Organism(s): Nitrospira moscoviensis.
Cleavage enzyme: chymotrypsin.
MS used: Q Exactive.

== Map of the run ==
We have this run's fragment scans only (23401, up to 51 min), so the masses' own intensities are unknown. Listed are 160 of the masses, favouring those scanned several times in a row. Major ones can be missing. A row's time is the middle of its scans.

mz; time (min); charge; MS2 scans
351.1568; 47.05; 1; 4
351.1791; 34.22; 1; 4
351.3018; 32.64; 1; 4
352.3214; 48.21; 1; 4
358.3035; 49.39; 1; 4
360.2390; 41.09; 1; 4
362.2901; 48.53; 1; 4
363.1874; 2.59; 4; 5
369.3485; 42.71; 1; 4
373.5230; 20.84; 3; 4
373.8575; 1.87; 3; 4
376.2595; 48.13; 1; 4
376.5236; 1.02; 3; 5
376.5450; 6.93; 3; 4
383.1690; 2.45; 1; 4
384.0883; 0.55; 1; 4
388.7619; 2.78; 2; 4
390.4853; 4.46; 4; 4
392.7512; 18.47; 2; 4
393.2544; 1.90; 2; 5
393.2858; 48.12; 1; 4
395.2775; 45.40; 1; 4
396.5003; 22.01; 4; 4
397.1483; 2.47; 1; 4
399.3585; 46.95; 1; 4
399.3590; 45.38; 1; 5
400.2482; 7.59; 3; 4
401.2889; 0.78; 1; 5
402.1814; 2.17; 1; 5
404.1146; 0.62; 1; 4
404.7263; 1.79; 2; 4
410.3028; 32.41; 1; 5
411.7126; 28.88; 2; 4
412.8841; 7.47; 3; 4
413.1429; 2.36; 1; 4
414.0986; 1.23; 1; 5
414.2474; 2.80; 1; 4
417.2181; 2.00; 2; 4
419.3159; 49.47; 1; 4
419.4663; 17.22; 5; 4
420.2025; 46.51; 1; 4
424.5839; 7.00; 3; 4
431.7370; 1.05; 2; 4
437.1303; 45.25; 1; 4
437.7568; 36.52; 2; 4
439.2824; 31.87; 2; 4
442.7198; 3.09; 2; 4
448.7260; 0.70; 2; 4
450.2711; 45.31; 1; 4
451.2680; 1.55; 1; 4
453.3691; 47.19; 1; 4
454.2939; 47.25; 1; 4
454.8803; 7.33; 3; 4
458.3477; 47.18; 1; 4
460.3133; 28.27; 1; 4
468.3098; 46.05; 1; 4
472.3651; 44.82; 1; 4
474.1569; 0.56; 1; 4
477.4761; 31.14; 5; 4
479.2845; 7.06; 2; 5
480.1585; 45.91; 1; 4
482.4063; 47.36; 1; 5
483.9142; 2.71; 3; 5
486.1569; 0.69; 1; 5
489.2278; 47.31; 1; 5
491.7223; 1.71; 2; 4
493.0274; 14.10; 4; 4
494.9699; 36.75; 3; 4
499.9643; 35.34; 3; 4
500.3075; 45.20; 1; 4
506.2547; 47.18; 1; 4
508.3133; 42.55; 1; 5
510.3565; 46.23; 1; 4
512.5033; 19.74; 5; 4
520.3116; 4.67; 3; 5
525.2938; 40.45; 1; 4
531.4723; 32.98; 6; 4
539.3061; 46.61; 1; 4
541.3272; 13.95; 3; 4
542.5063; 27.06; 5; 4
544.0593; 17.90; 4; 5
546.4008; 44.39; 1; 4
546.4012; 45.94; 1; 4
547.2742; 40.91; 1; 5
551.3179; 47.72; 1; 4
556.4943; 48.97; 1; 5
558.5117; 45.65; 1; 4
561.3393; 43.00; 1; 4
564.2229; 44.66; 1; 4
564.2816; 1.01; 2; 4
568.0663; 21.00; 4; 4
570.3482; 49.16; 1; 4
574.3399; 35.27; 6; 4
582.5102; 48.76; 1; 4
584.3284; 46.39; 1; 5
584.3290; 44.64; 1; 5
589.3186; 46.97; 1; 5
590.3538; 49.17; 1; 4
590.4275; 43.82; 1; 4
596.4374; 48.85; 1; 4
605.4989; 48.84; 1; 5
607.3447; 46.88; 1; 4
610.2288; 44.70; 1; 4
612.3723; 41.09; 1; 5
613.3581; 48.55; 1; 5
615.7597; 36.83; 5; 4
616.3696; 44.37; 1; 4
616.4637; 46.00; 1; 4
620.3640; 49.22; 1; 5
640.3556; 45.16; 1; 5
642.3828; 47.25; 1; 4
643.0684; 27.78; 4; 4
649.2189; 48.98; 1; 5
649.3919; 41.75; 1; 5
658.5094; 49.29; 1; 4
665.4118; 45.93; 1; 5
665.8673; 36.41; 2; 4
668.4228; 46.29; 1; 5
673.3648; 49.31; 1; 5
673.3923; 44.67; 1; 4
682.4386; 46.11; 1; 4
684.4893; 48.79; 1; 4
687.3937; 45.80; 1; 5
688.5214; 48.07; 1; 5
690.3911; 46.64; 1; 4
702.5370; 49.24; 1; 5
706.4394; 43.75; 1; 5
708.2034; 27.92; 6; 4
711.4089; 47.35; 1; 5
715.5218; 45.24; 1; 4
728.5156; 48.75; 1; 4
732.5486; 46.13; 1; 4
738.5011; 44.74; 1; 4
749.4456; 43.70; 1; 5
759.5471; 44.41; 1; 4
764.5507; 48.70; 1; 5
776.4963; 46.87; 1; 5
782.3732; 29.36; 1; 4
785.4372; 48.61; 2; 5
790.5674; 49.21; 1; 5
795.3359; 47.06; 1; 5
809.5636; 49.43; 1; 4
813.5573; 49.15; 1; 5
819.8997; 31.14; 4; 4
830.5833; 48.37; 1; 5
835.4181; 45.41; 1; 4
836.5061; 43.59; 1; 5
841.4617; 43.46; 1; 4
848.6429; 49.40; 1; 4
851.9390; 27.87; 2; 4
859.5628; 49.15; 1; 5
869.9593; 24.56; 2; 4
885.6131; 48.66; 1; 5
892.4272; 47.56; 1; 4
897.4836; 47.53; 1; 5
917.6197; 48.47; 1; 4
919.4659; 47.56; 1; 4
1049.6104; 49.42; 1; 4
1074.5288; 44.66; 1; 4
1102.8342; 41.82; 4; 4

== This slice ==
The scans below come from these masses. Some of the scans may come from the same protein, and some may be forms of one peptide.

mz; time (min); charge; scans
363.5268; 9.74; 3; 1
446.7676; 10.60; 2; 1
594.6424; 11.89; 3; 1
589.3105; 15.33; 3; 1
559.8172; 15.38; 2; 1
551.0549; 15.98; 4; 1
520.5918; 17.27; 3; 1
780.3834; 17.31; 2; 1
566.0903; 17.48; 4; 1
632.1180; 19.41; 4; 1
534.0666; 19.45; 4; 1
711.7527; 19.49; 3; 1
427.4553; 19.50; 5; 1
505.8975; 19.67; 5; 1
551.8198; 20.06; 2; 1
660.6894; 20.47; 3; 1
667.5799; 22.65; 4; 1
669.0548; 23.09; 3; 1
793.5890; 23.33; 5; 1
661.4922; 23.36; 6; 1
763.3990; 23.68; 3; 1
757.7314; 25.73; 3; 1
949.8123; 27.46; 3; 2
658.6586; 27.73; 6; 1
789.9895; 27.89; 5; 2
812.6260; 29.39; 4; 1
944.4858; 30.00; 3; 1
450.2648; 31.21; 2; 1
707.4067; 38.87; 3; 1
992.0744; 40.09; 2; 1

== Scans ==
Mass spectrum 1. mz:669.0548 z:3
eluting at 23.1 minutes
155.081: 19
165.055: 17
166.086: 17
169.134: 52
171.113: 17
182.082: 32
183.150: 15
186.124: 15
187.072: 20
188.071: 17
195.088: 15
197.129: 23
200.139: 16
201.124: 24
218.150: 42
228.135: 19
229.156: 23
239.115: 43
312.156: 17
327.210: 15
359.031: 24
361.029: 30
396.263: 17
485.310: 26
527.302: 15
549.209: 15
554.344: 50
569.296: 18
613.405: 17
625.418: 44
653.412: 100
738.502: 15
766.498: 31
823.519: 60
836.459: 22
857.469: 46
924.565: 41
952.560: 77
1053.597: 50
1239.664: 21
Candidate: GRLINVLGEPVDEKGPIKA [secure, 99%]
Marked peaks: internal-GP = 155.081 | internal-PV-CO = 169.134 | internal-LG = 171.113 | internal-KG = 186.124 | internal-GE = 187.072 | internal-PV = 197.129 | y2-H2O = 200.139 | y2-NH3 = 201.124 | y2 = 218.150 | internal-IN = 228.135 | internal-PVD = 312.156 | b3 = 327.210 | internal-KGPI = 396.263 | y5 = 485.310 | y10^2 = 527.302 | b5 = 554.344 | internal-PVDEK = 569.296 | y6 = 613.405 | a6 = 625.418 | b6 = 653.412 | a7 = 738.502 | b7 = 766.498 | b8 = 823.519 | y8 = 857.469 | a9 = 924.565 | b9 = 952.560 | y10 = 1053.597 | y12 = 1239.664

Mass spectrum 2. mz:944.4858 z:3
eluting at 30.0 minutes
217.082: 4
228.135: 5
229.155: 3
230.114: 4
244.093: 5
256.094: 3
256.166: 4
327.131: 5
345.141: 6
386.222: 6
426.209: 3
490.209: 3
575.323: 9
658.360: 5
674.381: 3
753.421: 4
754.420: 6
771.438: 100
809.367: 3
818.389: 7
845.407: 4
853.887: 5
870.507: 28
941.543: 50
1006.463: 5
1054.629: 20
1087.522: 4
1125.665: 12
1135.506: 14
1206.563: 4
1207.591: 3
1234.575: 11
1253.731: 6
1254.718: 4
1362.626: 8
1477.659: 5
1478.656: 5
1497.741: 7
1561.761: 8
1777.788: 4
Candidate: SSTDGLTRGMEVQDTGAAIAVPVGRETL [probable, 90%]
Marked peaks: internal-TD = 217.082 | internal-VQ = 228.135 | internal-TGA = 230.114 | internal-QD = 244.093 | internal-AAI = 256.166 | internal-QDT-H2O = 327.131 | internal-QDT = 345.141 | y7^2 = 386.222 | y6 = 674.381 | y7-H2O = 753.421 | y7 = 771.438 | b16-H2O^2 = 809.367 | b17^2 = 853.887 | y8 = 870.507 | y9 = 941.543 | b10 = 1006.463 | y10 = 1054.629 | y11 = 1125.665 | b11 = 1135.506 | b12 = 1234.575 | y13 = 1253.731 | b13 = 1362.626 | b14 = 1477.659 | b14 iso1 = 1478.656

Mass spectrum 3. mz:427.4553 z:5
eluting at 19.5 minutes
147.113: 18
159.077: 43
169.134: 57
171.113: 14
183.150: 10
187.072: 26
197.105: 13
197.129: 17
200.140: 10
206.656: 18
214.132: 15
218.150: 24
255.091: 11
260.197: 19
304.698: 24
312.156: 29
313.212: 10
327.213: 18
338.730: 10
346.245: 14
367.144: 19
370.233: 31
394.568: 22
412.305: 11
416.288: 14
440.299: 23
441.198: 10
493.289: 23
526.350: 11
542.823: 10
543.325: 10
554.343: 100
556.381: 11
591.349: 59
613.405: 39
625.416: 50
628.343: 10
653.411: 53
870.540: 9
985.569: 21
Compared with scan 1, this peptide measures about 128.10 Da heavier. Recurring here: that scan's b3, b5 and b6. Shifted by that mass, divided by the ion's charge: that scan's y2 to 346.245 (y3 here), y5 to 613.405 (y6 here), y8 to 985.569 (y9 here), y10^2 to 591.349 (y11^2 here).
Candidate: GRLINVLGEPVDEKGPIKAK [secure, 99%]
Marked peaks: y1 = 147.113 | internal-GE-CO = 159.077 | internal-PV-CO = 169.134 | internal-LG = 171.113 | internal-GE = 187.072 | b2-NH3 = 197.105 | internal-PV = 197.129 | y2-H2O = 200.140 | b2 = 214.132 | y2 = 218.150 | internal-PVD = 312.156 | b3 = 327.213 | y3 = 346.245 | y11^3 = 394.568 | a4 = 412.305 | b4 = 440.299 | internal-EPVD = 441.198 | y9^2 = 493.289 | a5 = 526.350 | y10^2 = 542.823 | y10^2 iso1 = 543.325 | b5 = 554.343 | y5 = 556.381 | y11^2 = 591.349 | y6 = 613.405 | a6 = 625.416 | b6 = 653.411 | y8 = 870.540 | y9 = 985.569

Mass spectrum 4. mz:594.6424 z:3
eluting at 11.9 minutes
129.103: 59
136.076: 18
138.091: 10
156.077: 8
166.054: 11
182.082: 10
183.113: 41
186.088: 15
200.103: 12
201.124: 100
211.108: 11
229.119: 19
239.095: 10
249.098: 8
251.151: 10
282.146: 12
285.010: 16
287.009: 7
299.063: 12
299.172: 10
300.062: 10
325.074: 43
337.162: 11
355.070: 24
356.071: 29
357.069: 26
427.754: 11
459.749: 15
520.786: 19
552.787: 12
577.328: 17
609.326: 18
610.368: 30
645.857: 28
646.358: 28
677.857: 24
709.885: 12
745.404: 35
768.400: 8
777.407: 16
Candidate: EVAQHLGENRVRGVAM[+15.9949] [probable, 90%]
Marked peaks: y1 = 166.054 | a2 = 201.124 | b2-H2O = 211.108 | b2 = 229.119 | b3-H2O = 282.146 | internal-VAQ = 299.172 | internal-AQH = 337.162 | y8-CH4SO^2 = 427.754 | y8^2 = 459.749 | y10-CH4SO^2 = 520.786 | y10^2 = 552.787 | y11-CH4SO^2 = 577.328 | y11^2 = 609.326 | y12-CH4SO^2 = 645.857 | y12-CH4SO^2 iso1 = 646.358 | y12^2 = 677.857 | y14-CH4SO^2 = 745.404 | y14-H2O^2 = 768.400 | y14^2 = 777.407

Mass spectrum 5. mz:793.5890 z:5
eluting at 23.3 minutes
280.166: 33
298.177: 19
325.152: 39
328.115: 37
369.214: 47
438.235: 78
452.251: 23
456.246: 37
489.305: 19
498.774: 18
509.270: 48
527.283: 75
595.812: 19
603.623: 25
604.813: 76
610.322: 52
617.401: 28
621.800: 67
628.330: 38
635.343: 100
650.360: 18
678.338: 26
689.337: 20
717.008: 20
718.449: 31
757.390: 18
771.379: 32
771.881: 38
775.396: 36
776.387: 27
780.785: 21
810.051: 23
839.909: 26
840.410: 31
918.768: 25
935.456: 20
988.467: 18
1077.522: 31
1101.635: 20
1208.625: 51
Candidate: AGVGERTREGNDLWHEM[+15.9949]QESKVIDPDDYTKSKAAL at M+2 [probable, 90%]
Marked peaks: internal-DPD = 328.115 | y5 = 489.305 | y9^2 = 498.774 | y11-H2O^2 = 595.812 | y11^2 = 604.813 | y6 = 617.401 | b12^2 = 621.800 | b13^2 = 678.338 | y7 = 718.449 | b14^2 = 771.379 | b14^2 iso1 = 771.881 | b15^2 = 839.909 | b15^2 iso1 = 840.410 | b24^3 = 918.768 | y11 = 1208.625

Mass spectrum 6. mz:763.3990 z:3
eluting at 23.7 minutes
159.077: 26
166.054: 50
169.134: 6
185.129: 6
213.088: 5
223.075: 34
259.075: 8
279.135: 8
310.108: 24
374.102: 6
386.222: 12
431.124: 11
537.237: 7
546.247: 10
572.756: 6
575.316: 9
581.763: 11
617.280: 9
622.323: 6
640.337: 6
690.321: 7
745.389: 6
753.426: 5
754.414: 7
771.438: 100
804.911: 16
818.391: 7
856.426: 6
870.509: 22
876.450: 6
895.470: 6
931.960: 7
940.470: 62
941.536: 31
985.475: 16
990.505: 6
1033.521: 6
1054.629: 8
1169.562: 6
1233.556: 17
Candidate: TRGM[+15.9949]EVQDTGAAIAVPVGRETL at M+1 [probable, 90%]
Marked peaks: internal-TG = 159.077 | internal-AI = 185.129 | y7^2 = 386.222 | b10-H2O^2 = 537.237 | b10^2 = 546.247 | b11-H2O^2 = 572.756 | y5 = 575.316 | b11^2 = 581.763 | b12^2 = 617.280 | b6 = 690.321 | y7-H2O = 753.426 | y7-NH3 = 754.414 | y7 = 771.438 | b7 = 818.391 | y8 = 870.509 | b18-H2O^2 = 876.450 | y9 = 941.536 | y10 = 1054.629 | b12-CH4SO = 1169.562 | b12 = 1233.556

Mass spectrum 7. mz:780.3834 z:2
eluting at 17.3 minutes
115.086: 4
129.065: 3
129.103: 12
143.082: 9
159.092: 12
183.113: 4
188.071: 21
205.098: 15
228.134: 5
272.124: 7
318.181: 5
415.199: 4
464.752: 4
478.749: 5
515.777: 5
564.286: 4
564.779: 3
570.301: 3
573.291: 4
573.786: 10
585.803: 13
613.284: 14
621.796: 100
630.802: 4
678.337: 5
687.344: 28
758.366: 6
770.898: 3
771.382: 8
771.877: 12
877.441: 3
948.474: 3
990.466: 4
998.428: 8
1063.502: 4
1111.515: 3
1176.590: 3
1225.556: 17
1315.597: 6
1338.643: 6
Candidate: AGVGERTREGNDLW [secure, 99%]
Marked peaks: b2 = 129.065 | imm. W = 159.092 | y1 = 205.098 | b3 = 228.134 | y2 = 318.181 | y3-H2O = 415.199 | b9^2 = 478.749 | b11^2 = 564.286 | y9-H2O^2 = 564.779 | b6 = 570.301 | y9^2 = 573.786 | b12-NH3^2 = 613.284 | b12^2 = 621.796 | b13^2 = 678.337 | precursor-H2O^2 = 771.382 | precursor-NH3^2 = 771.877 | y8 = 990.466 | b12-NH3 = 1225.556 | y11-NH3 = 1315.597 | b13-NH3 = 1338.643

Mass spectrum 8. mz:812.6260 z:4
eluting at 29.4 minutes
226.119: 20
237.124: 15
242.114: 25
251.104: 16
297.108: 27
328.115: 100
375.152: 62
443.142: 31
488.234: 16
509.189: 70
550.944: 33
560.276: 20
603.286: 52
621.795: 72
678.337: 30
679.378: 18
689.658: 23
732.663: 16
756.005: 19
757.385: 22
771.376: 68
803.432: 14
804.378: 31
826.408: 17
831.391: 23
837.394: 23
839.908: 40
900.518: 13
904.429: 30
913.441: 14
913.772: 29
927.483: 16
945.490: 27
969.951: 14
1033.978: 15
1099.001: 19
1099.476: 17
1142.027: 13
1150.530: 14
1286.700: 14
Candidate: AGVGERTREGNDLWHEMQESKVIDPDDY at M+1 [probable, 90%]
Marked peaks: y2 = 297.108 | internal-DPD = 328.115 | internal-DPDD = 443.142 | y4 = 509.189 | b15^3 = 560.276 | b16^3 = 603.286 | b12^2 = 621.795 | b13^2 = 678.337 | b18^3 = 689.658 | b19^3 = 732.663 | b14^2 = 771.376 | b21^3 = 804.378 | b15-NH3^2 = 831.391 | b22^3 = 837.394 | b15^2 = 839.908 | b16^2 = 904.429 | b24^3 = 913.441 | b24^3 iso1 = 913.772 | b17^2 = 969.951 | b18^2 = 1033.978 | b20^2 = 1142.027

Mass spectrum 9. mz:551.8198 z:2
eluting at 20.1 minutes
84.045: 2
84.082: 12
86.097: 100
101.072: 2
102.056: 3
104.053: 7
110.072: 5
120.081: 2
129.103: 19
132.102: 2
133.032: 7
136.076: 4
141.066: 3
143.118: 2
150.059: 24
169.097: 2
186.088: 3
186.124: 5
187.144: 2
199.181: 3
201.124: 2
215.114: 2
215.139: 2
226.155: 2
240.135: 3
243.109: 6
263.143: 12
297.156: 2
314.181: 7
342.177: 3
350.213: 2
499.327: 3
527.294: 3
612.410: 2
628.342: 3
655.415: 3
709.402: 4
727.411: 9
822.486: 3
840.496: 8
Candidate: GGAGVGKTVIIM [secure, 99%]
Marked peaks: imm. K-NH3 = 84.082 | imm. L/I = 86.097 | imm. M = 104.053 | y1 = 150.059 | b3 = 186.088 | internal-GK = 186.124 | internal-TV = 201.124 | a4 = 215.114 | b4 = 243.109 | y2 = 263.143 | a5 = 314.181 | b5 = 342.177 | b7 = 527.294 | b8 = 628.342 | b9-H2O = 709.402 | b9 = 727.411 | b10-H2O = 822.486 | b10 = 840.496

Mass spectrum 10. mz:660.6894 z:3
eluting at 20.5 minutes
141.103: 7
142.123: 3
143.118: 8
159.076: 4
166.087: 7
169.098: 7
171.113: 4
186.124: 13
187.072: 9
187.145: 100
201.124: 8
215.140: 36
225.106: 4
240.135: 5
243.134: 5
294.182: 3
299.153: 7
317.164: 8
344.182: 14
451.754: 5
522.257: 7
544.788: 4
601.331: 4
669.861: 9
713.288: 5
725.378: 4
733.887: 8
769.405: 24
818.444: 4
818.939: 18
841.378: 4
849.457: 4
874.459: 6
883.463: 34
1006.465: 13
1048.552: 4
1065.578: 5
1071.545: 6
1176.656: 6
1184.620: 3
Candidate: TLEVAQHLGENRVRGVAM [probable, 90%]
Marked peaks: internal-VA-CO = 143.118 | internal-GE-CO = 159.076 | internal-VA = 171.113 | internal-GE = 187.072 | a2 = 187.145 | b2 = 215.140 | internal-LE = 243.134 | b3 = 344.182 | y8^2 = 451.754 | y10^2 = 544.788 | y11^2 = 601.331 | y12^2 = 669.861 | y13-NH3^2 = 725.378 | y13^2 = 733.887 | y14^2 = 769.405 | y15^2 = 818.939 | y16-H2O^2 = 874.459 | y16^2 = 883.463 | y10-NH3 = 1071.545 | y11-NH3 = 1184.620

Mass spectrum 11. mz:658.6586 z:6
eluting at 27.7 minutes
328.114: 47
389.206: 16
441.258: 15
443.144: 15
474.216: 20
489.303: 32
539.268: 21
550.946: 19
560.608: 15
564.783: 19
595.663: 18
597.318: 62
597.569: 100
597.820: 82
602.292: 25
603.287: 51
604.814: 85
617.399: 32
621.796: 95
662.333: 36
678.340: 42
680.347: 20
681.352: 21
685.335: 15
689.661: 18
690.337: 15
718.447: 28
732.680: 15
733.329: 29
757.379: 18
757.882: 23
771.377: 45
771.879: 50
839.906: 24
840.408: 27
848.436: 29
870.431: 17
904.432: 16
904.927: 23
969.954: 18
Candidate: AGVGERTREGNDLWHEMQESKVIDPDDYTKSKAAL at M+1 [probable, 90%]
Marked peaks: internal-DPD = 328.114 | y8^2 = 441.258 | internal-DPDD = 443.144 | y5 = 489.303 | b16^3 = 603.287 | y11^2 = 604.814 | y6 = 617.399 | b12^2 = 621.796 | y12^2 = 662.333 | b13^2 = 678.340 | b18^3 = 689.661 | y7 = 718.447 | b19^3 = 732.680 | b14^2 = 771.377 | b14^2 iso1 = 771.879 | b15^2 = 839.906 | b15^2 iso1 = 840.408 | b16^2 = 904.432 | b16^2 iso1 = 904.927 | b17^2 = 969.954

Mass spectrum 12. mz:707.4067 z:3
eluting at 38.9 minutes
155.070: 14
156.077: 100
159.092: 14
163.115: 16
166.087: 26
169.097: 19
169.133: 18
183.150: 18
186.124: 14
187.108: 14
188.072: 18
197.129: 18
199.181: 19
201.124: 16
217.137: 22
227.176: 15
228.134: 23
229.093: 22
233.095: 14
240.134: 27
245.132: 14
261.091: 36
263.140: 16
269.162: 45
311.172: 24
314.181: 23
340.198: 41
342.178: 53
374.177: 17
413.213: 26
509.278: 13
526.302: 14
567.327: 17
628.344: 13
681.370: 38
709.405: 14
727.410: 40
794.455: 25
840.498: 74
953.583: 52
Against scan 9, this peptide measures about 1017.57 Da heavier. Shared peaks include that scan's b5, b8, b9 and b10.
Candidate: GGAGVGKTVIIMELINNIALH [secure, 99%]
Marked peaks: y1 = 156.077 | internal-GK = 186.124 | internal-II-CO = 199.181 | internal-TV = 201.124 | internal-IM-CO = 217.137 | internal-II = 227.176 | internal-IN = 228.134 | internal-NN = 229.093 | internal-ME-CO = 233.095 | internal-IM = 245.132 | internal-ME = 261.091 | y2 = 269.162 | a5 = 314.181 | y3 = 340.198 | b5 = 342.178 | internal-IME = 374.177 | internal-NNIA = 413.213 | y5 = 567.327 | b8 = 628.344 | y6 = 681.370 | b9-H2O = 709.405 | b9 = 727.410 | y7 = 794.455 | b10 = 840.498 | b11 = 953.583

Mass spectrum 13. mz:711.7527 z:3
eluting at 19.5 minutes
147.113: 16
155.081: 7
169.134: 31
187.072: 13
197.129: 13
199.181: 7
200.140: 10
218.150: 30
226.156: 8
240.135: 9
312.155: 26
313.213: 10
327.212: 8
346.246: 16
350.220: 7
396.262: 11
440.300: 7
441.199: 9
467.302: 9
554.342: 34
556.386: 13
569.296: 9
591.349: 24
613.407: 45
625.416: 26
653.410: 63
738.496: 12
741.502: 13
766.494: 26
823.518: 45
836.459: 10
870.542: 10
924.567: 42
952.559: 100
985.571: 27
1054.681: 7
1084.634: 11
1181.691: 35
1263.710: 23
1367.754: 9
The same neutral mass as scan 3, at another charge and at about the same time. Recurring here: scan 3's y1, y2, y3, y5, y6, y8, y9 and y11^2.
Candidate: GRLINVLGEPVDEKGPIKAK [secure, 99%]
Marked peaks: y1 = 147.113 | internal-GP = 155.081 | internal-PV-CO = 169.134 | internal-GE = 187.072 | internal-PV = 197.129 | y2-H2O = 200.140 | y2 = 218.150 | internal-PVD = 312.155 | b3 = 327.212 | y3 = 346.246 | internal-KGPI = 396.262 | b4 = 440.300 | internal-EPVD = 441.199 | b5 = 554.342 | y5 = 556.386 | internal-PVDEK = 569.296 | y11^2 = 591.349 | y6 = 613.407 | a6 = 625.416 | b6 = 653.410 | a7 = 738.496 | y7 = 741.502 | b7 = 766.494 | b8 = 823.518 | y8 = 870.542 | a9 = 924.567 | b9 = 952.559 | y9 = 985.571 | y10 = 1084.634 | y11 = 1181.691 | b12 = 1263.710 | y13 = 1367.754

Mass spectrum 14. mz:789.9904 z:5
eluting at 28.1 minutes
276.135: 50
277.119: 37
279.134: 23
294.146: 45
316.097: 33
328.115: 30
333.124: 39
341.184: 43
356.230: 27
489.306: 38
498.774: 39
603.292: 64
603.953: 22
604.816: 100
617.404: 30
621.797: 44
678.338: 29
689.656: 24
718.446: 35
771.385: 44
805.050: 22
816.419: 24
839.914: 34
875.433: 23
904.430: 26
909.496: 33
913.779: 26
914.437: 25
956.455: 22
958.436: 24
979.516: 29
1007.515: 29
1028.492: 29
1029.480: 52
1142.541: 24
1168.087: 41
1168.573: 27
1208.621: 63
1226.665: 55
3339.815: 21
Candidate: AGVGERTREGNDLWHEMQESKVIDPDDYTKSKAAL [probable, 90%]
Marked peaks: internal-DPD = 328.115 | y5 = 489.306 | y9^2 = 498.774 | b16^3 = 603.292 | y11^2 = 604.816 | y6 = 617.404 | b12^2 = 621.797 | b13^2 = 678.338 | b18^3 = 689.656 | y7 = 718.446 | b14^2 = 771.385 | b15^2 = 839.914 | b16^2 = 904.430 | y9-NH3 = 979.516 | y11 = 1208.621

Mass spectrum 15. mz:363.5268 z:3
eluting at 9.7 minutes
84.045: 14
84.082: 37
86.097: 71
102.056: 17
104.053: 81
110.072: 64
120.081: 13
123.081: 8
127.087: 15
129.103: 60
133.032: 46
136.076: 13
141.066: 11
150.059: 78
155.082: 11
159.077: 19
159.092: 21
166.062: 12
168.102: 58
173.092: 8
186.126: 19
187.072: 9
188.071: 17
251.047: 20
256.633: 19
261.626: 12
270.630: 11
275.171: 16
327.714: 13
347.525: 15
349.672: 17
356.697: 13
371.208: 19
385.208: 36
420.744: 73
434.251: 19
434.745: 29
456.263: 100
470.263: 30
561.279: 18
Candidate: GENRVRGVAM [secure, 99%]
Marked peaks: imm. E-H2O = 84.045 | imm. E = 102.056 | imm. M = 104.053 | y1 = 150.059 | a2 = 159.077 | b2 = 187.072 | b6^2 = 356.697 | b7^2 = 385.208 | b8^2 = 434.745 | b9^2 = 470.263

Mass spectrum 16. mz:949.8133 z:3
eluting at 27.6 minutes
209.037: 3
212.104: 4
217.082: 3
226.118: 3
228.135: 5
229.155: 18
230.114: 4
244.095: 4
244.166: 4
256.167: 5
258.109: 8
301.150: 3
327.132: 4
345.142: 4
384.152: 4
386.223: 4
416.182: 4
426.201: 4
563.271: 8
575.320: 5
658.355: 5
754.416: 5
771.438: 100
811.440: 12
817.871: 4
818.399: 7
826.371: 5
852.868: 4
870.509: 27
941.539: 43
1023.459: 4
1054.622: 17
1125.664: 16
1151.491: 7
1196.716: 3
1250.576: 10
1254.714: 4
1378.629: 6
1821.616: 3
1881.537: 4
Compared with scan 2, this peptide measures about 15.98 Da heavier. The peaks in common include scan 2's y7, y7^2, y8, y9, y10 and y11. Shifted by that mass: scan 2's b11 to 1151.491, b12 to 1250.576, b13 to 1378.629.
Candidate: SSTDGLTRGM[+15.9949]EVQDTGAAIAVPVGRETL [probable, 90%]
Marked peaks: internal-TGA-H2O = 212.104 | internal-TD = 217.082 | internal-VQ = 228.135 | internal-TGA = 230.114 | internal-QD = 244.095 | internal-AAI = 256.167 | b3-H2O = 258.109 | internal-TGAA = 301.150 | internal-QDT-H2O = 327.132 | internal-QDT = 345.142 | y7^2 = 386.223 | y5 = 575.320 | y7-NH3 = 754.416 | y7 = 771.438 | b8 = 818.399 | b16^2 = 826.371 | b17-H2O^2 = 852.868 | y8 = 870.509 | y9 = 941.539 | y10 = 1054.622 | y11 = 1125.664 | b11 = 1151.491 | y12 = 1196.716 | b12 = 1250.576 | b13 = 1378.629

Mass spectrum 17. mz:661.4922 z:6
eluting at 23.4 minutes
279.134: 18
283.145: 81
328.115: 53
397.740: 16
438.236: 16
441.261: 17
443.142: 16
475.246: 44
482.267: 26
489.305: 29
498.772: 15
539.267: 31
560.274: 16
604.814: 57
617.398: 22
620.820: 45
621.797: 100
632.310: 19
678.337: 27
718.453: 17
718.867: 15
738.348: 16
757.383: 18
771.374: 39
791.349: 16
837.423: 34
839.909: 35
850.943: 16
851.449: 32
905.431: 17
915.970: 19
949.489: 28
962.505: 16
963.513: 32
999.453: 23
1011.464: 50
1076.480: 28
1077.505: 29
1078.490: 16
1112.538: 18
Candidate: AGVGERTREGNDLWHEM[+15.9949]QESKVIDPDDYTKSKAAL at M+2 [probable, 90%]
Marked peaks: internal-DPD = 328.115 | y8^2 = 441.261 | internal-DPDD = 443.142 | y5 = 489.305 | y9^2 = 498.772 | b15^3 = 560.274 | y11^2 = 604.814 | y6 = 617.398 | b12^2 = 621.797 | b13^2 = 678.337 | y7 = 718.453 | y13^2 = 718.867 | b14^2 = 771.374 | b15^2 = 839.909

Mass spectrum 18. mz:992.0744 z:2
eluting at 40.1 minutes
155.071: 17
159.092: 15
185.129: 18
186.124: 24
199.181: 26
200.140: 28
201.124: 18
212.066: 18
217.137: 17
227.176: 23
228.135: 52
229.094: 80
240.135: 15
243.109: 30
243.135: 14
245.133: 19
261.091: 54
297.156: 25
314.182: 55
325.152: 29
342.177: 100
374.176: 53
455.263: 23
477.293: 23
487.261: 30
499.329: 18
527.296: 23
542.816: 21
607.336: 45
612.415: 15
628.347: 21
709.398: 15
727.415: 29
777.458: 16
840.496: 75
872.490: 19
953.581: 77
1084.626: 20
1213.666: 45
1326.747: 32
Against scan 12, this peptide measures about 137.06 Da lighter. Shared peaks include scan 12's b5, b8, b9, b10 and b11.
Candidate: GGAGVGKTVIIMELINNIAL [secure, 99%]
Marked peaks: y2-H2O = 185.129 | internal-GK = 186.124 | internal-II-CO = 199.181 | internal-IN-CO = 200.140 | internal-TV = 201.124 | internal-IM-CO = 217.137 | internal-II = 227.176 | internal-IN = 228.135 | internal-NN = 229.094 | b4 = 243.109 | internal-EL = 243.135 | internal-IM = 245.133 | internal-ME = 261.091 | a5 = 314.182 | b5 = 342.177 | internal-IME = 374.176 | internal-LINN = 455.263 | b11^2 = 477.293 | internal-IIME = 487.261 | b7 = 527.296 | b12^2 = 542.816 | b13^2 = 607.336 | b8 = 628.347 | b9-H2O = 709.398 | b9 = 727.415 | b10 = 840.496 | b11 = 953.581 | b12 = 1084.626 | b13 = 1213.666 | b14 = 1326.747

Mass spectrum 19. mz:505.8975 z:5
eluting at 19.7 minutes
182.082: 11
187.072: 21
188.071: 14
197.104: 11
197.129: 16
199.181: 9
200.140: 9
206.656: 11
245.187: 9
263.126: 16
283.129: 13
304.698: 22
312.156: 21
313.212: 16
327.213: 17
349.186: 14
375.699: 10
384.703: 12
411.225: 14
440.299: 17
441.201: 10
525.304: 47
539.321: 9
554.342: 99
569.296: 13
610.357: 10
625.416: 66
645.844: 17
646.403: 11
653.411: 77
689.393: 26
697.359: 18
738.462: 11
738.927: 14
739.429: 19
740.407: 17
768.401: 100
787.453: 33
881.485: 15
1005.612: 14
Relative to scan 3, the neutral mass is about 392.21 Da heavier. Shared peaks include scan 3's b3, b4, b5 and b6. Moved by the same mass, divided by the ion's charge: scan 3's y1 to 539.321 (y4 here), y2 to 610.357 (y5 here), y6 to 1005.612 (y9 here), y9^2 to 689.393 (y12^2 here), y10^2 to 738.927 (y13^2 here).
Candidate: GRLINVLGEPVDEKGPIKAKKTY [secure, 99%]
Marked peaks: y1 = 182.082 | internal-GE = 187.072 | b2-NH3 = 197.104 | internal-PV = 197.129 | internal-KA = 200.140 | y2 = 283.129 | internal-PVD = 312.156 | b3 = 327.213 | y3 = 411.225 | b4 = 440.299 | internal-EPVD = 441.201 | y4 = 539.321 | b5 = 554.342 | internal-PVDEK = 569.296 | y5 = 610.357 | a6 = 625.416 | b6 = 653.411 | y12^2 = 689.393 | y13^2 = 738.927 | y13^2 iso1 = 739.429 | y14^2 = 787.453 | y9 = 1005.612

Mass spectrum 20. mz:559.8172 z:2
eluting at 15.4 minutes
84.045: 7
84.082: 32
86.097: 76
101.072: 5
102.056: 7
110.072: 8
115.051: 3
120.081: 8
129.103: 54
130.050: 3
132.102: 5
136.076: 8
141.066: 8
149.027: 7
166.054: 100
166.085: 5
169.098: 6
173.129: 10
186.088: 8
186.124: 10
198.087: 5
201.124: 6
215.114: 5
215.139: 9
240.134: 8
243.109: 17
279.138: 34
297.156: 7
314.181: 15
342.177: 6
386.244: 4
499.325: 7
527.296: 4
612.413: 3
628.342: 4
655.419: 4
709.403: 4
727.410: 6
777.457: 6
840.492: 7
Against scan 9, the neutral mass is about 15.99 Da heavier. Recurring here: scan 9's b3, b4, b5, b7, b8, b9 and b10. Moved by the same mass: that scan's y1 to 166.054, y2 to 279.138.
Candidate: GGAGVGKTVIIM[+15.9949] [secure, 99%]
Marked peaks: imm. K-NH3 = 84.082 | imm. L/I = 86.097 | y1-CH4SO = 102.056 | b2 = 115.051 | y1 = 166.054 | internal-TV-CO = 173.129 | b3 = 186.088 | internal-GK = 186.124 | internal-TV = 201.124 | a4 = 215.114 | y2-CH4SO = 215.139 | b4 = 243.109 | y2 = 279.138 | a5 = 314.181 | b5 = 342.177 | internal-VGKT = 386.244 | b7 = 527.296 | b8 = 628.342 | b9-H2O = 709.403 | b9 = 727.410 | y7 = 777.457 | b10 = 840.492

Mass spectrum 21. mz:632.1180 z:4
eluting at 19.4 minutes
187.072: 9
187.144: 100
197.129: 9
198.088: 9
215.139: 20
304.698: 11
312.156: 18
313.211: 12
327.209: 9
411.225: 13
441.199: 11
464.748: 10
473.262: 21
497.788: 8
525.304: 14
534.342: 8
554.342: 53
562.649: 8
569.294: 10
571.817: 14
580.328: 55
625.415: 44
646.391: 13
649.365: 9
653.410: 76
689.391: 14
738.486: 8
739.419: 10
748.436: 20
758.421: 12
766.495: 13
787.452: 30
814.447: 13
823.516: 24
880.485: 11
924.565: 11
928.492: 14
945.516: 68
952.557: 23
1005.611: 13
The same neutral mass as scan 19, at another charge and at about the same time. Recurring here: that scan's b5, b6, y3, y9, y12^2 and y14^2.
Candidate: GRLINVLGEPVDEKGPIKAKKTY [secure, 99%]
Marked peaks: internal-PVD = 312.156 | y3 = 411.225 | internal-EPVD = 441.199 | b5 = 554.342 | internal-PVDEK = 569.294 | a6 = 625.415 | b6 = 653.410 | y12^2 = 689.391 | b7 = 766.495 | y14^2 = 787.452 | b8 = 823.516 | y16^2 = 880.485 | a9 = 924.565 | b9 = 952.557 | y9 = 1005.611

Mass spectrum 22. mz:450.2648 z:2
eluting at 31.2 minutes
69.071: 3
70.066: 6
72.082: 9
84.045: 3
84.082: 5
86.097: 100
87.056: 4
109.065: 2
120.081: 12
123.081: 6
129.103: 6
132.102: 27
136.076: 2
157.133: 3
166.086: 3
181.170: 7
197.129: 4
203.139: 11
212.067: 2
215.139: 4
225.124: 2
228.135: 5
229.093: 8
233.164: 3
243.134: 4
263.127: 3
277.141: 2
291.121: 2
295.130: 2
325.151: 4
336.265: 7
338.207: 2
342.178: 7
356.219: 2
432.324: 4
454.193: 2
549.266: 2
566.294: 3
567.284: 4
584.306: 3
Candidate: ELINNIAL [secure, 99%]
Marked peaks: imm. E-H2O = 84.045 | imm. L/I = 86.097 | imm. N = 87.056 | y1 = 132.102 | y2 = 203.139 | a2 = 215.139 | b2-H2O = 225.124 | internal-IN = 228.135 | internal-NN = 229.093 | b2 = 243.134 | b3-H2O = 338.207 | internal-INN = 342.178 | b3 = 356.219 | b5-H2O = 566.294 | b5-NH3 = 567.284 | b5 = 584.306

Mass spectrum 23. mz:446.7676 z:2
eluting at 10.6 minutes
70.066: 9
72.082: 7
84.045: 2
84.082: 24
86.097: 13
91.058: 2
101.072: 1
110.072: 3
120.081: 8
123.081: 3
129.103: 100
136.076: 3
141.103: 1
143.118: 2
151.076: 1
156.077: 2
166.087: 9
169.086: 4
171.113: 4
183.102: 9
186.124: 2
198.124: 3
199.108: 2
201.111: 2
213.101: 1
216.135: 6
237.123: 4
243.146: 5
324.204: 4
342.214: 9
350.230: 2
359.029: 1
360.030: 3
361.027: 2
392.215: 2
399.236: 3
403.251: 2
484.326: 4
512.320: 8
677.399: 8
Candidate: SKGGKVGLF [probable, 90%]
Marked peaks: imm. V = 72.082 | imm. K-NH3 = 84.082 | imm. L/I = 86.097 | imm. F = 120.081 | y1 = 166.087 | b2-H2O = 198.124 | b2-NH3 = 199.108 | b2 = 216.135 | internal-KGG = 243.146 | internal-GGKV = 342.214 | y8^2 = 403.251 | y7 = 677.399

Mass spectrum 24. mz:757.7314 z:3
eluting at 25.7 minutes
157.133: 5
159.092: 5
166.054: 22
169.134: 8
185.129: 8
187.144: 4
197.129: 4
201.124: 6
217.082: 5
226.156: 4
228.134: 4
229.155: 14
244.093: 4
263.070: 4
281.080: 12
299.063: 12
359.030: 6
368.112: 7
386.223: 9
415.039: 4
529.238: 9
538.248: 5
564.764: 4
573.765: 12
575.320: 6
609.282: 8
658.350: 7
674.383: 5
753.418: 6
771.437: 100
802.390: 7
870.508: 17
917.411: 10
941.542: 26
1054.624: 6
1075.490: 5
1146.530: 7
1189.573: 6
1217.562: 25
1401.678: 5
Against scan 2, this peptide measures about 560.26 Da lighter. Recurring here: scan 2's y6, y7, y7^2, y8, y9 and y10. Moved by the same mass, divided by the ion's charge: that scan's b14 to 917.411 (b8 here), b17^2 to 573.765 (b11^2 here).
Candidate: TRGMEVQDTGAAIAVPVGRETL [probable, 90%]
Marked peaks: internal-AI-CO = 157.133 | internal-VP-CO = 169.134 | internal-AI = 185.129 | internal-VP = 197.129 | internal-DT = 217.082 | internal-VQ = 228.134 | internal-QD = 244.093 | y7^2 = 386.223 | b10-H2O^2 = 529.238 | b10^2 = 538.248 | b11-H2O^2 = 564.764 | b11^2 = 573.765 | y5 = 575.320 | b12^2 = 609.282 | y6 = 674.383 | y7-H2O = 753.418 | y7 = 771.437 | b7 = 802.390 | y8 = 870.508 | b8 = 917.411 | y9 = 941.542 | y10 = 1054.624 | b10 = 1075.490 | b11 = 1146.530 | a12 = 1189.573 | b12 = 1217.562 | b14 = 1401.678

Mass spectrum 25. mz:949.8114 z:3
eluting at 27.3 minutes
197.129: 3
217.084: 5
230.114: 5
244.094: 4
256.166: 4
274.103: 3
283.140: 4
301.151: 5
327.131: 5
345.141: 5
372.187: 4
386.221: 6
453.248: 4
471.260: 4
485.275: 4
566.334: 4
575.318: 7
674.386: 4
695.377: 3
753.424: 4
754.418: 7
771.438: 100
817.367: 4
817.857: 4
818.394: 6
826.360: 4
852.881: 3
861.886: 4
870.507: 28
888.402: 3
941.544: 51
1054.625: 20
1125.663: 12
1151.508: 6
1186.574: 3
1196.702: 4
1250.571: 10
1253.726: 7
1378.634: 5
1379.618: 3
Same precursor as scan 16 and at about the same time. The peaks in common include that scan's y5, y7, y7^2, y8, y9, y10, y11 and y12.
Candidate: SSTDGLTRGM[+15.9949]EVQDTGAAIAVPVGRETL [probable, 90%]
Marked peaks: internal-VP = 197.129 | internal-TD = 217.084 | internal-TGA = 230.114 | internal-QD = 244.094 | internal-AAI = 256.166 | internal-TDG = 274.103 | internal-TGAA = 301.151 | internal-QDT-H2O = 327.131 | internal-QDT = 345.141 | y7^2 = 386.221 | y5 = 575.318 | y6 = 674.386 | y7-H2O = 753.424 | y7-NH3 = 754.418 | y7 = 771.438 | b16-H2O^2 = 817.367 | b16-NH3^2 = 817.857 | b8 = 818.394 | b16^2 = 826.360 | b17-H2O^2 = 852.881 | b17^2 = 861.886 | y8 = 870.507 | b18-H2O^2 = 888.402 | y9 = 941.544 | y10 = 1054.625 | y11 = 1125.663 | b11 = 1151.508 | b12-CH4SO = 1186.574 | y12 = 1196.702 | b12 = 1250.571 | y13 = 1253.726 | b13 = 1378.634

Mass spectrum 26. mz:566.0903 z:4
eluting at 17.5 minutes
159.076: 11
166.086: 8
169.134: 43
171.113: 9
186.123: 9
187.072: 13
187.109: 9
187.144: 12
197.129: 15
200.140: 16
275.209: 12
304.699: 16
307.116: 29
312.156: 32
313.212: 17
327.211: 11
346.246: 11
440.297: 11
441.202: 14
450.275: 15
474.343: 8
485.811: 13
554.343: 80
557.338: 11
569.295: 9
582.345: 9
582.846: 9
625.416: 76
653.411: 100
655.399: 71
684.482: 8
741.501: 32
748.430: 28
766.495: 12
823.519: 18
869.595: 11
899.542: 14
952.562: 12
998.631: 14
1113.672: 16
Against scan 3, this peptide measures about 128.09 Da heavier. The peaks in common include that scan's b3, b4, b5 and b6. Moved by the same mass: that scan's y1 to 275.209 (y2 here), y2 to 346.246 (y3 here), y3 to 474.343 (y4 here), y5 to 684.482 (y6 here), y6 to 741.501 (y7 here).
Candidate: GRLINVLGEPVDEKGPIKAKK [secure, 99%]
Marked peaks: internal-GE-CO = 159.076 | internal-PV-CO = 169.134 | internal-LG = 171.113 | internal-KG = 186.123 | internal-GE = 187.072 | internal-PV = 197.129 | internal-KA = 200.140 | y2 = 275.209 | internal-PVD = 312.156 | b3 = 327.211 | y3 = 346.246 | b4 = 440.297 | internal-EPVD = 441.202 | y4 = 474.343 | b5 = 554.343 | y10^2 = 557.338 | internal-PVDEK = 569.295 | a6 = 625.416 | b6 = 653.411 | y12^2 = 655.399 | y6 = 684.482 | y7 = 741.501 | y14^2 = 748.430 | b7 = 766.495 | b8 = 823.519 | y8 = 869.595 | b9 = 952.562 | y9 = 998.631 | y10 = 1113.672

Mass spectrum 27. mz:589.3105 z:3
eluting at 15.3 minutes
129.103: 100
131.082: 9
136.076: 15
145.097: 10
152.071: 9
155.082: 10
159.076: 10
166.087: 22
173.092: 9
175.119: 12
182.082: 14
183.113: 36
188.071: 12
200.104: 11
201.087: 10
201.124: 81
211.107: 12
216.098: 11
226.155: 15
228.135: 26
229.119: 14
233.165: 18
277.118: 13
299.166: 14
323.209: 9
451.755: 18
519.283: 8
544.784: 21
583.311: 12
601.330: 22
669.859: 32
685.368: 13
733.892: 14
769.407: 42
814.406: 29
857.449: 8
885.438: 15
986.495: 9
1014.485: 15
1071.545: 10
Against scan 4, the neutral mass is about 16.00 Da lighter. The peaks in common include scan 4's b2. Moved by the same mass, divided by the ion's charge: scan 4's y8^2 to 451.755, y10^2 to 544.784, y11^2 to 601.330, y12^2 to 669.859, y14^2 to 769.407.
Candidate: EVAQHLGENRVRGVAM [probable, 90%]
Marked peaks: a2 = 201.124 | b2-H2O = 211.107 | internal-GVA = 228.135 | b2 = 229.119 | y8^2 = 451.755 | y10^2 = 544.784 | precursor-H2O^3 = 583.311 | y11^2 = 601.330 | y12^2 = 669.859 | y13^2 = 733.892 | y14^2 = 769.407 | y10-NH3 = 1071.545

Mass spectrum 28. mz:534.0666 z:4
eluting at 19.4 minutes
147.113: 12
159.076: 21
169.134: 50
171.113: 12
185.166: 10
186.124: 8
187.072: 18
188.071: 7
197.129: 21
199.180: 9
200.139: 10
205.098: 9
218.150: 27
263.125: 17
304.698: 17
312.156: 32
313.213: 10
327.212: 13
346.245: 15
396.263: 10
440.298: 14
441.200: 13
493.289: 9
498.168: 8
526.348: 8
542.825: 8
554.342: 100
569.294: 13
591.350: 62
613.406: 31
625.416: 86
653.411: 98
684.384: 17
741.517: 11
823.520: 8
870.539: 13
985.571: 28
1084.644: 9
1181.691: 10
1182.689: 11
Same neutral mass as scan 13, at another charge and at about the same time. The peaks in common include scan 13's y2, y3, y6, y8, y9, y10, y11 and y11^2.
Candidate: GRLINVLGEPVDEKGPIKAK [secure, 99%]
Marked peaks: y1 = 147.113 | internal-GE-CO = 159.076 | internal-PV-CO = 169.134 | internal-LG = 171.113 | internal-KG = 186.124 | internal-GE = 187.072 | internal-PV = 197.129 | y2-H2O = 200.139 | y2 = 218.150 | internal-PVD = 312.156 | b3 = 327.212 | y3 = 346.245 | internal-KGPI = 396.263 | b4 = 440.298 | internal-EPVD = 441.200 | y9^2 = 493.289 | a5 = 526.348 | y10^2 = 542.825 | b5 = 554.342 | internal-PVDEK = 569.294 | y11^2 = 591.350 | y6 = 613.406 | a6 = 625.416 | b6 = 653.411 | y13^2 = 684.384 | b8 = 823.520 | y8 = 870.539 | y9 = 985.571 | y10 = 1084.644 | y11 = 1181.691 | y11 iso1 = 1182.689

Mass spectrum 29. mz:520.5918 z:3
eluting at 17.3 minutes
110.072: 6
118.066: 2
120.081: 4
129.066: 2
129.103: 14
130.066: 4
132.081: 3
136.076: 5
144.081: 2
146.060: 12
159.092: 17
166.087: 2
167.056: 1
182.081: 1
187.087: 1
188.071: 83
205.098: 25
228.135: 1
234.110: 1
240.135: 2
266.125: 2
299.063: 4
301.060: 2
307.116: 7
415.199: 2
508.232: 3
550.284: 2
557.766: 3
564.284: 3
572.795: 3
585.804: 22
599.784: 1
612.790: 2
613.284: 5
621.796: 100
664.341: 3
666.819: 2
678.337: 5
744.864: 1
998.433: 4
Same neutral mass as scan 7, at another charge and at about the same time. Recurring here: scan 7's b2, b3, b11^2, b12^2, b13^2 and y1.
Candidate: AGVGERTREGNDLW [probable, 90%]
Marked peaks: b2 = 129.066 | imm. W = 159.092 | y1-H2O = 187.087 | y1 = 205.098 | b3 = 228.135 | y3-H2O = 415.199 | b11^2 = 564.284 | b12-H2O^2 = 612.790 | b12-NH3^2 = 613.284 | b12^2 = 621.796 | y11^2 = 666.819 | b13^2 = 678.337 | y13^2 = 744.864

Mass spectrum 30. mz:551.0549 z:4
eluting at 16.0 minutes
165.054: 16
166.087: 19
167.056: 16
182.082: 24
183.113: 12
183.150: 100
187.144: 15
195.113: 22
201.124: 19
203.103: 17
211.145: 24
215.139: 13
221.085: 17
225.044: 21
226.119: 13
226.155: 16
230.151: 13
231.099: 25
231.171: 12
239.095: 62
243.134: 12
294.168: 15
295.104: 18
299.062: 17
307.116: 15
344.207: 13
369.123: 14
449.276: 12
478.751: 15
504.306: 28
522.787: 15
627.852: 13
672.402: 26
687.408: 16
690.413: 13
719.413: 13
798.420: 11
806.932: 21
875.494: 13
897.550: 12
Candidate: PIHRPAPKLEDQETKTEVL [secure, 99%]
Marked peaks: a2 = 183.150 | b5^3 = 201.124 | b2 = 211.145 | y2 = 231.171 | b8^2 = 449.276 | b4 = 504.306 | b11^2 = 627.852 | b6 = 672.402 | y6 = 690.413 | b14-NH3^2 = 798.420 | b14^2 = 806.932 | b8 = 897.550

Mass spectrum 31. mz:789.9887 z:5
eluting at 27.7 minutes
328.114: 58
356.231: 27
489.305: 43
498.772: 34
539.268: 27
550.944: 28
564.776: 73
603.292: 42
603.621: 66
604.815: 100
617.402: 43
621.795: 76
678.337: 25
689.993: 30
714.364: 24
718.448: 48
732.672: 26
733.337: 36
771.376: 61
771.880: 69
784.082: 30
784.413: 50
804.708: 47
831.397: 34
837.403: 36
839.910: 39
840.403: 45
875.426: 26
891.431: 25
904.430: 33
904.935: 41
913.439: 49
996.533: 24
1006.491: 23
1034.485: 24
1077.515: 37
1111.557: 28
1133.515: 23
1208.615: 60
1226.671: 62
Same precursor as scan 14 and at about the same time. The peaks in common include that scan's b16^2, b16^3, y5, y6, y7, y9^2, y11 and y11^2.
Candidate: AGVGERTREGNDLWHEMQESKVIDPDDYTKSKAAL [probable, 90%]
Marked peaks: internal-DPD = 328.114 | y5 = 489.305 | y9^2 = 498.772 | b16^3 = 603.292 | y11^2 = 604.815 | y6 = 617.402 | b12^2 = 621.795 | b13^2 = 678.337 | y7 = 718.448 | b19^3 = 732.672 | b14^2 = 771.376 | b14^2 iso1 = 771.880 | b15-NH3^2 = 831.397 | b22^3 = 837.403 | b15^2 = 839.910 | b16^2 = 904.430 | b16^2 iso1 = 904.935 | b24^3 = 913.439 | y9 = 996.533 | y10 = 1111.557 | b20-NH3^2 = 1133.515 | y11 = 1208.615

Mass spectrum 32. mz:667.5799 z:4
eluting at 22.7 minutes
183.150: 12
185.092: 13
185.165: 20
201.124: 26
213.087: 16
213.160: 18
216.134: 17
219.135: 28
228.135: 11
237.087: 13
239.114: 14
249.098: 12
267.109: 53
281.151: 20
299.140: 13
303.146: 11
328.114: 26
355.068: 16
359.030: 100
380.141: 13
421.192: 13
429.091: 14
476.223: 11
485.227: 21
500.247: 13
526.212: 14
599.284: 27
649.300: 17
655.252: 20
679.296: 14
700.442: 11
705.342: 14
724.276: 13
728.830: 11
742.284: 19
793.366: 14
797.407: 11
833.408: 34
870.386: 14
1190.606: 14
Candidate: HEMQESKVIDPDDYTKSKAALVY [probable, 90%]
Marked peaks: a2 = 239.114 | b2-H2O = 249.098 | b2 = 267.109 | y2 = 281.151 | internal-DPD = 328.114 | b3-H2O = 380.141 | b8-H2O^2 = 476.223 | b8^2 = 485.227 | b4 = 526.212 | b10^2 = 599.284 | b5 = 655.252 | b6-H2O = 724.276 | b6 = 742.284 | b7 = 870.386

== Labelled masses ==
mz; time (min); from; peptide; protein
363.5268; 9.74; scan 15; GENRVRGVAM; atpD
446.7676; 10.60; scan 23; SKGGKVGLF; atpD
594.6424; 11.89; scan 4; EVAQHLGENRVRGVAM[+15.9949]; atpD
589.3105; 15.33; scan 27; EVAQHLGENRVRGVAM; atpD
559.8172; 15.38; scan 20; GGAGVGKTVIIM[+15.9949]; atpD
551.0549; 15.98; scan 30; PIHRPAPKLEDQETKTEVL; atpD
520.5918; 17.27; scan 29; AGVGERTREGNDLW; atpD
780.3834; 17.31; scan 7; AGVGERTREGNDLW; atpD
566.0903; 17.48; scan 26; GRLINVLGEPVDEKGPIKAKK; atpD
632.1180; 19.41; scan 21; GRLINVLGEPVDEKGPIKAKKTY; atpD
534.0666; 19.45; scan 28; GRLINVLGEPVDEKGPIKAK; atpD
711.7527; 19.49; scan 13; GRLINVLGEPVDEKGPIKAK; atpD
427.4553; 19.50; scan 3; GRLINVLGEPVDEKGPIKAK; atpD
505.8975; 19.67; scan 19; GRLINVLGEPVDEKGPIKAKKTY; atpD
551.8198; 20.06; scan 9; GGAGVGKTVIIM; atpD
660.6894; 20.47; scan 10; TLEVAQHLGENRVRGVAM; atpD
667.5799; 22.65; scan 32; HEMQESKVIDPDDYTKSKAALVY; atpD
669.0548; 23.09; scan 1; GRLINVLGEPVDEKGPIKA; atpD
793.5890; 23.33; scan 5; AGVGERTREGNDLWHEM[+15.9949]QESKVIDPDDYTKSKAAL at M+2; atpD
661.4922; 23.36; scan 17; AGVGERTREGNDLWHEM[+15.9949]QESKVIDPDDYTKSKAAL at M+2; atpD
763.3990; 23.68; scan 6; TRGM[+15.9949]EVQDTGAAIAVPVGRETL at M+1; atpD
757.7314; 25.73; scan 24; TRGMEVQDTGAAIAVPVGRETL; atpD
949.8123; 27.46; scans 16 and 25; SSTDGLTRGM[+15.9949]EVQDTGAAIAVPVGRETL; atpD
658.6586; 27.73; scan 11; AGVGERTREGNDLWHEMQESKVIDPDDYTKSKAAL at M+1; atpD
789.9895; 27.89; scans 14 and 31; AGVGERTREGNDLWHEMQESKVIDPDDYTKSKAAL; atpD
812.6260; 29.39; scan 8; AGVGERTREGNDLWHEMQESKVIDPDDY at M+1; atpD
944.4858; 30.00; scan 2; SSTDGLTRGMEVQDTGAAIAVPVGRETL; atpD
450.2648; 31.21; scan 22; ELINNIAL; atpD
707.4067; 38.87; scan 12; GGAGVGKTVIIMELINNIALH; atpD
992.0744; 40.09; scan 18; GGAGVGKTVIIMELINNIAL; atpD

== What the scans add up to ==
- Scans 1, 2, 3, 4, 5, 6, 7, 8, 9, 10, 11, 12, 13, 14, 15, 16, 17, 18, 19, 20, 21, 22, 23, 24, 25, 26, 27, 28, 29, 30, 31 and 32: 19 peptides of ATP synthase subunit beta (atpD, A0A0K2G7Z8). These scans cover residues 48-135, 149-178 and 186-222 of its 480 residues.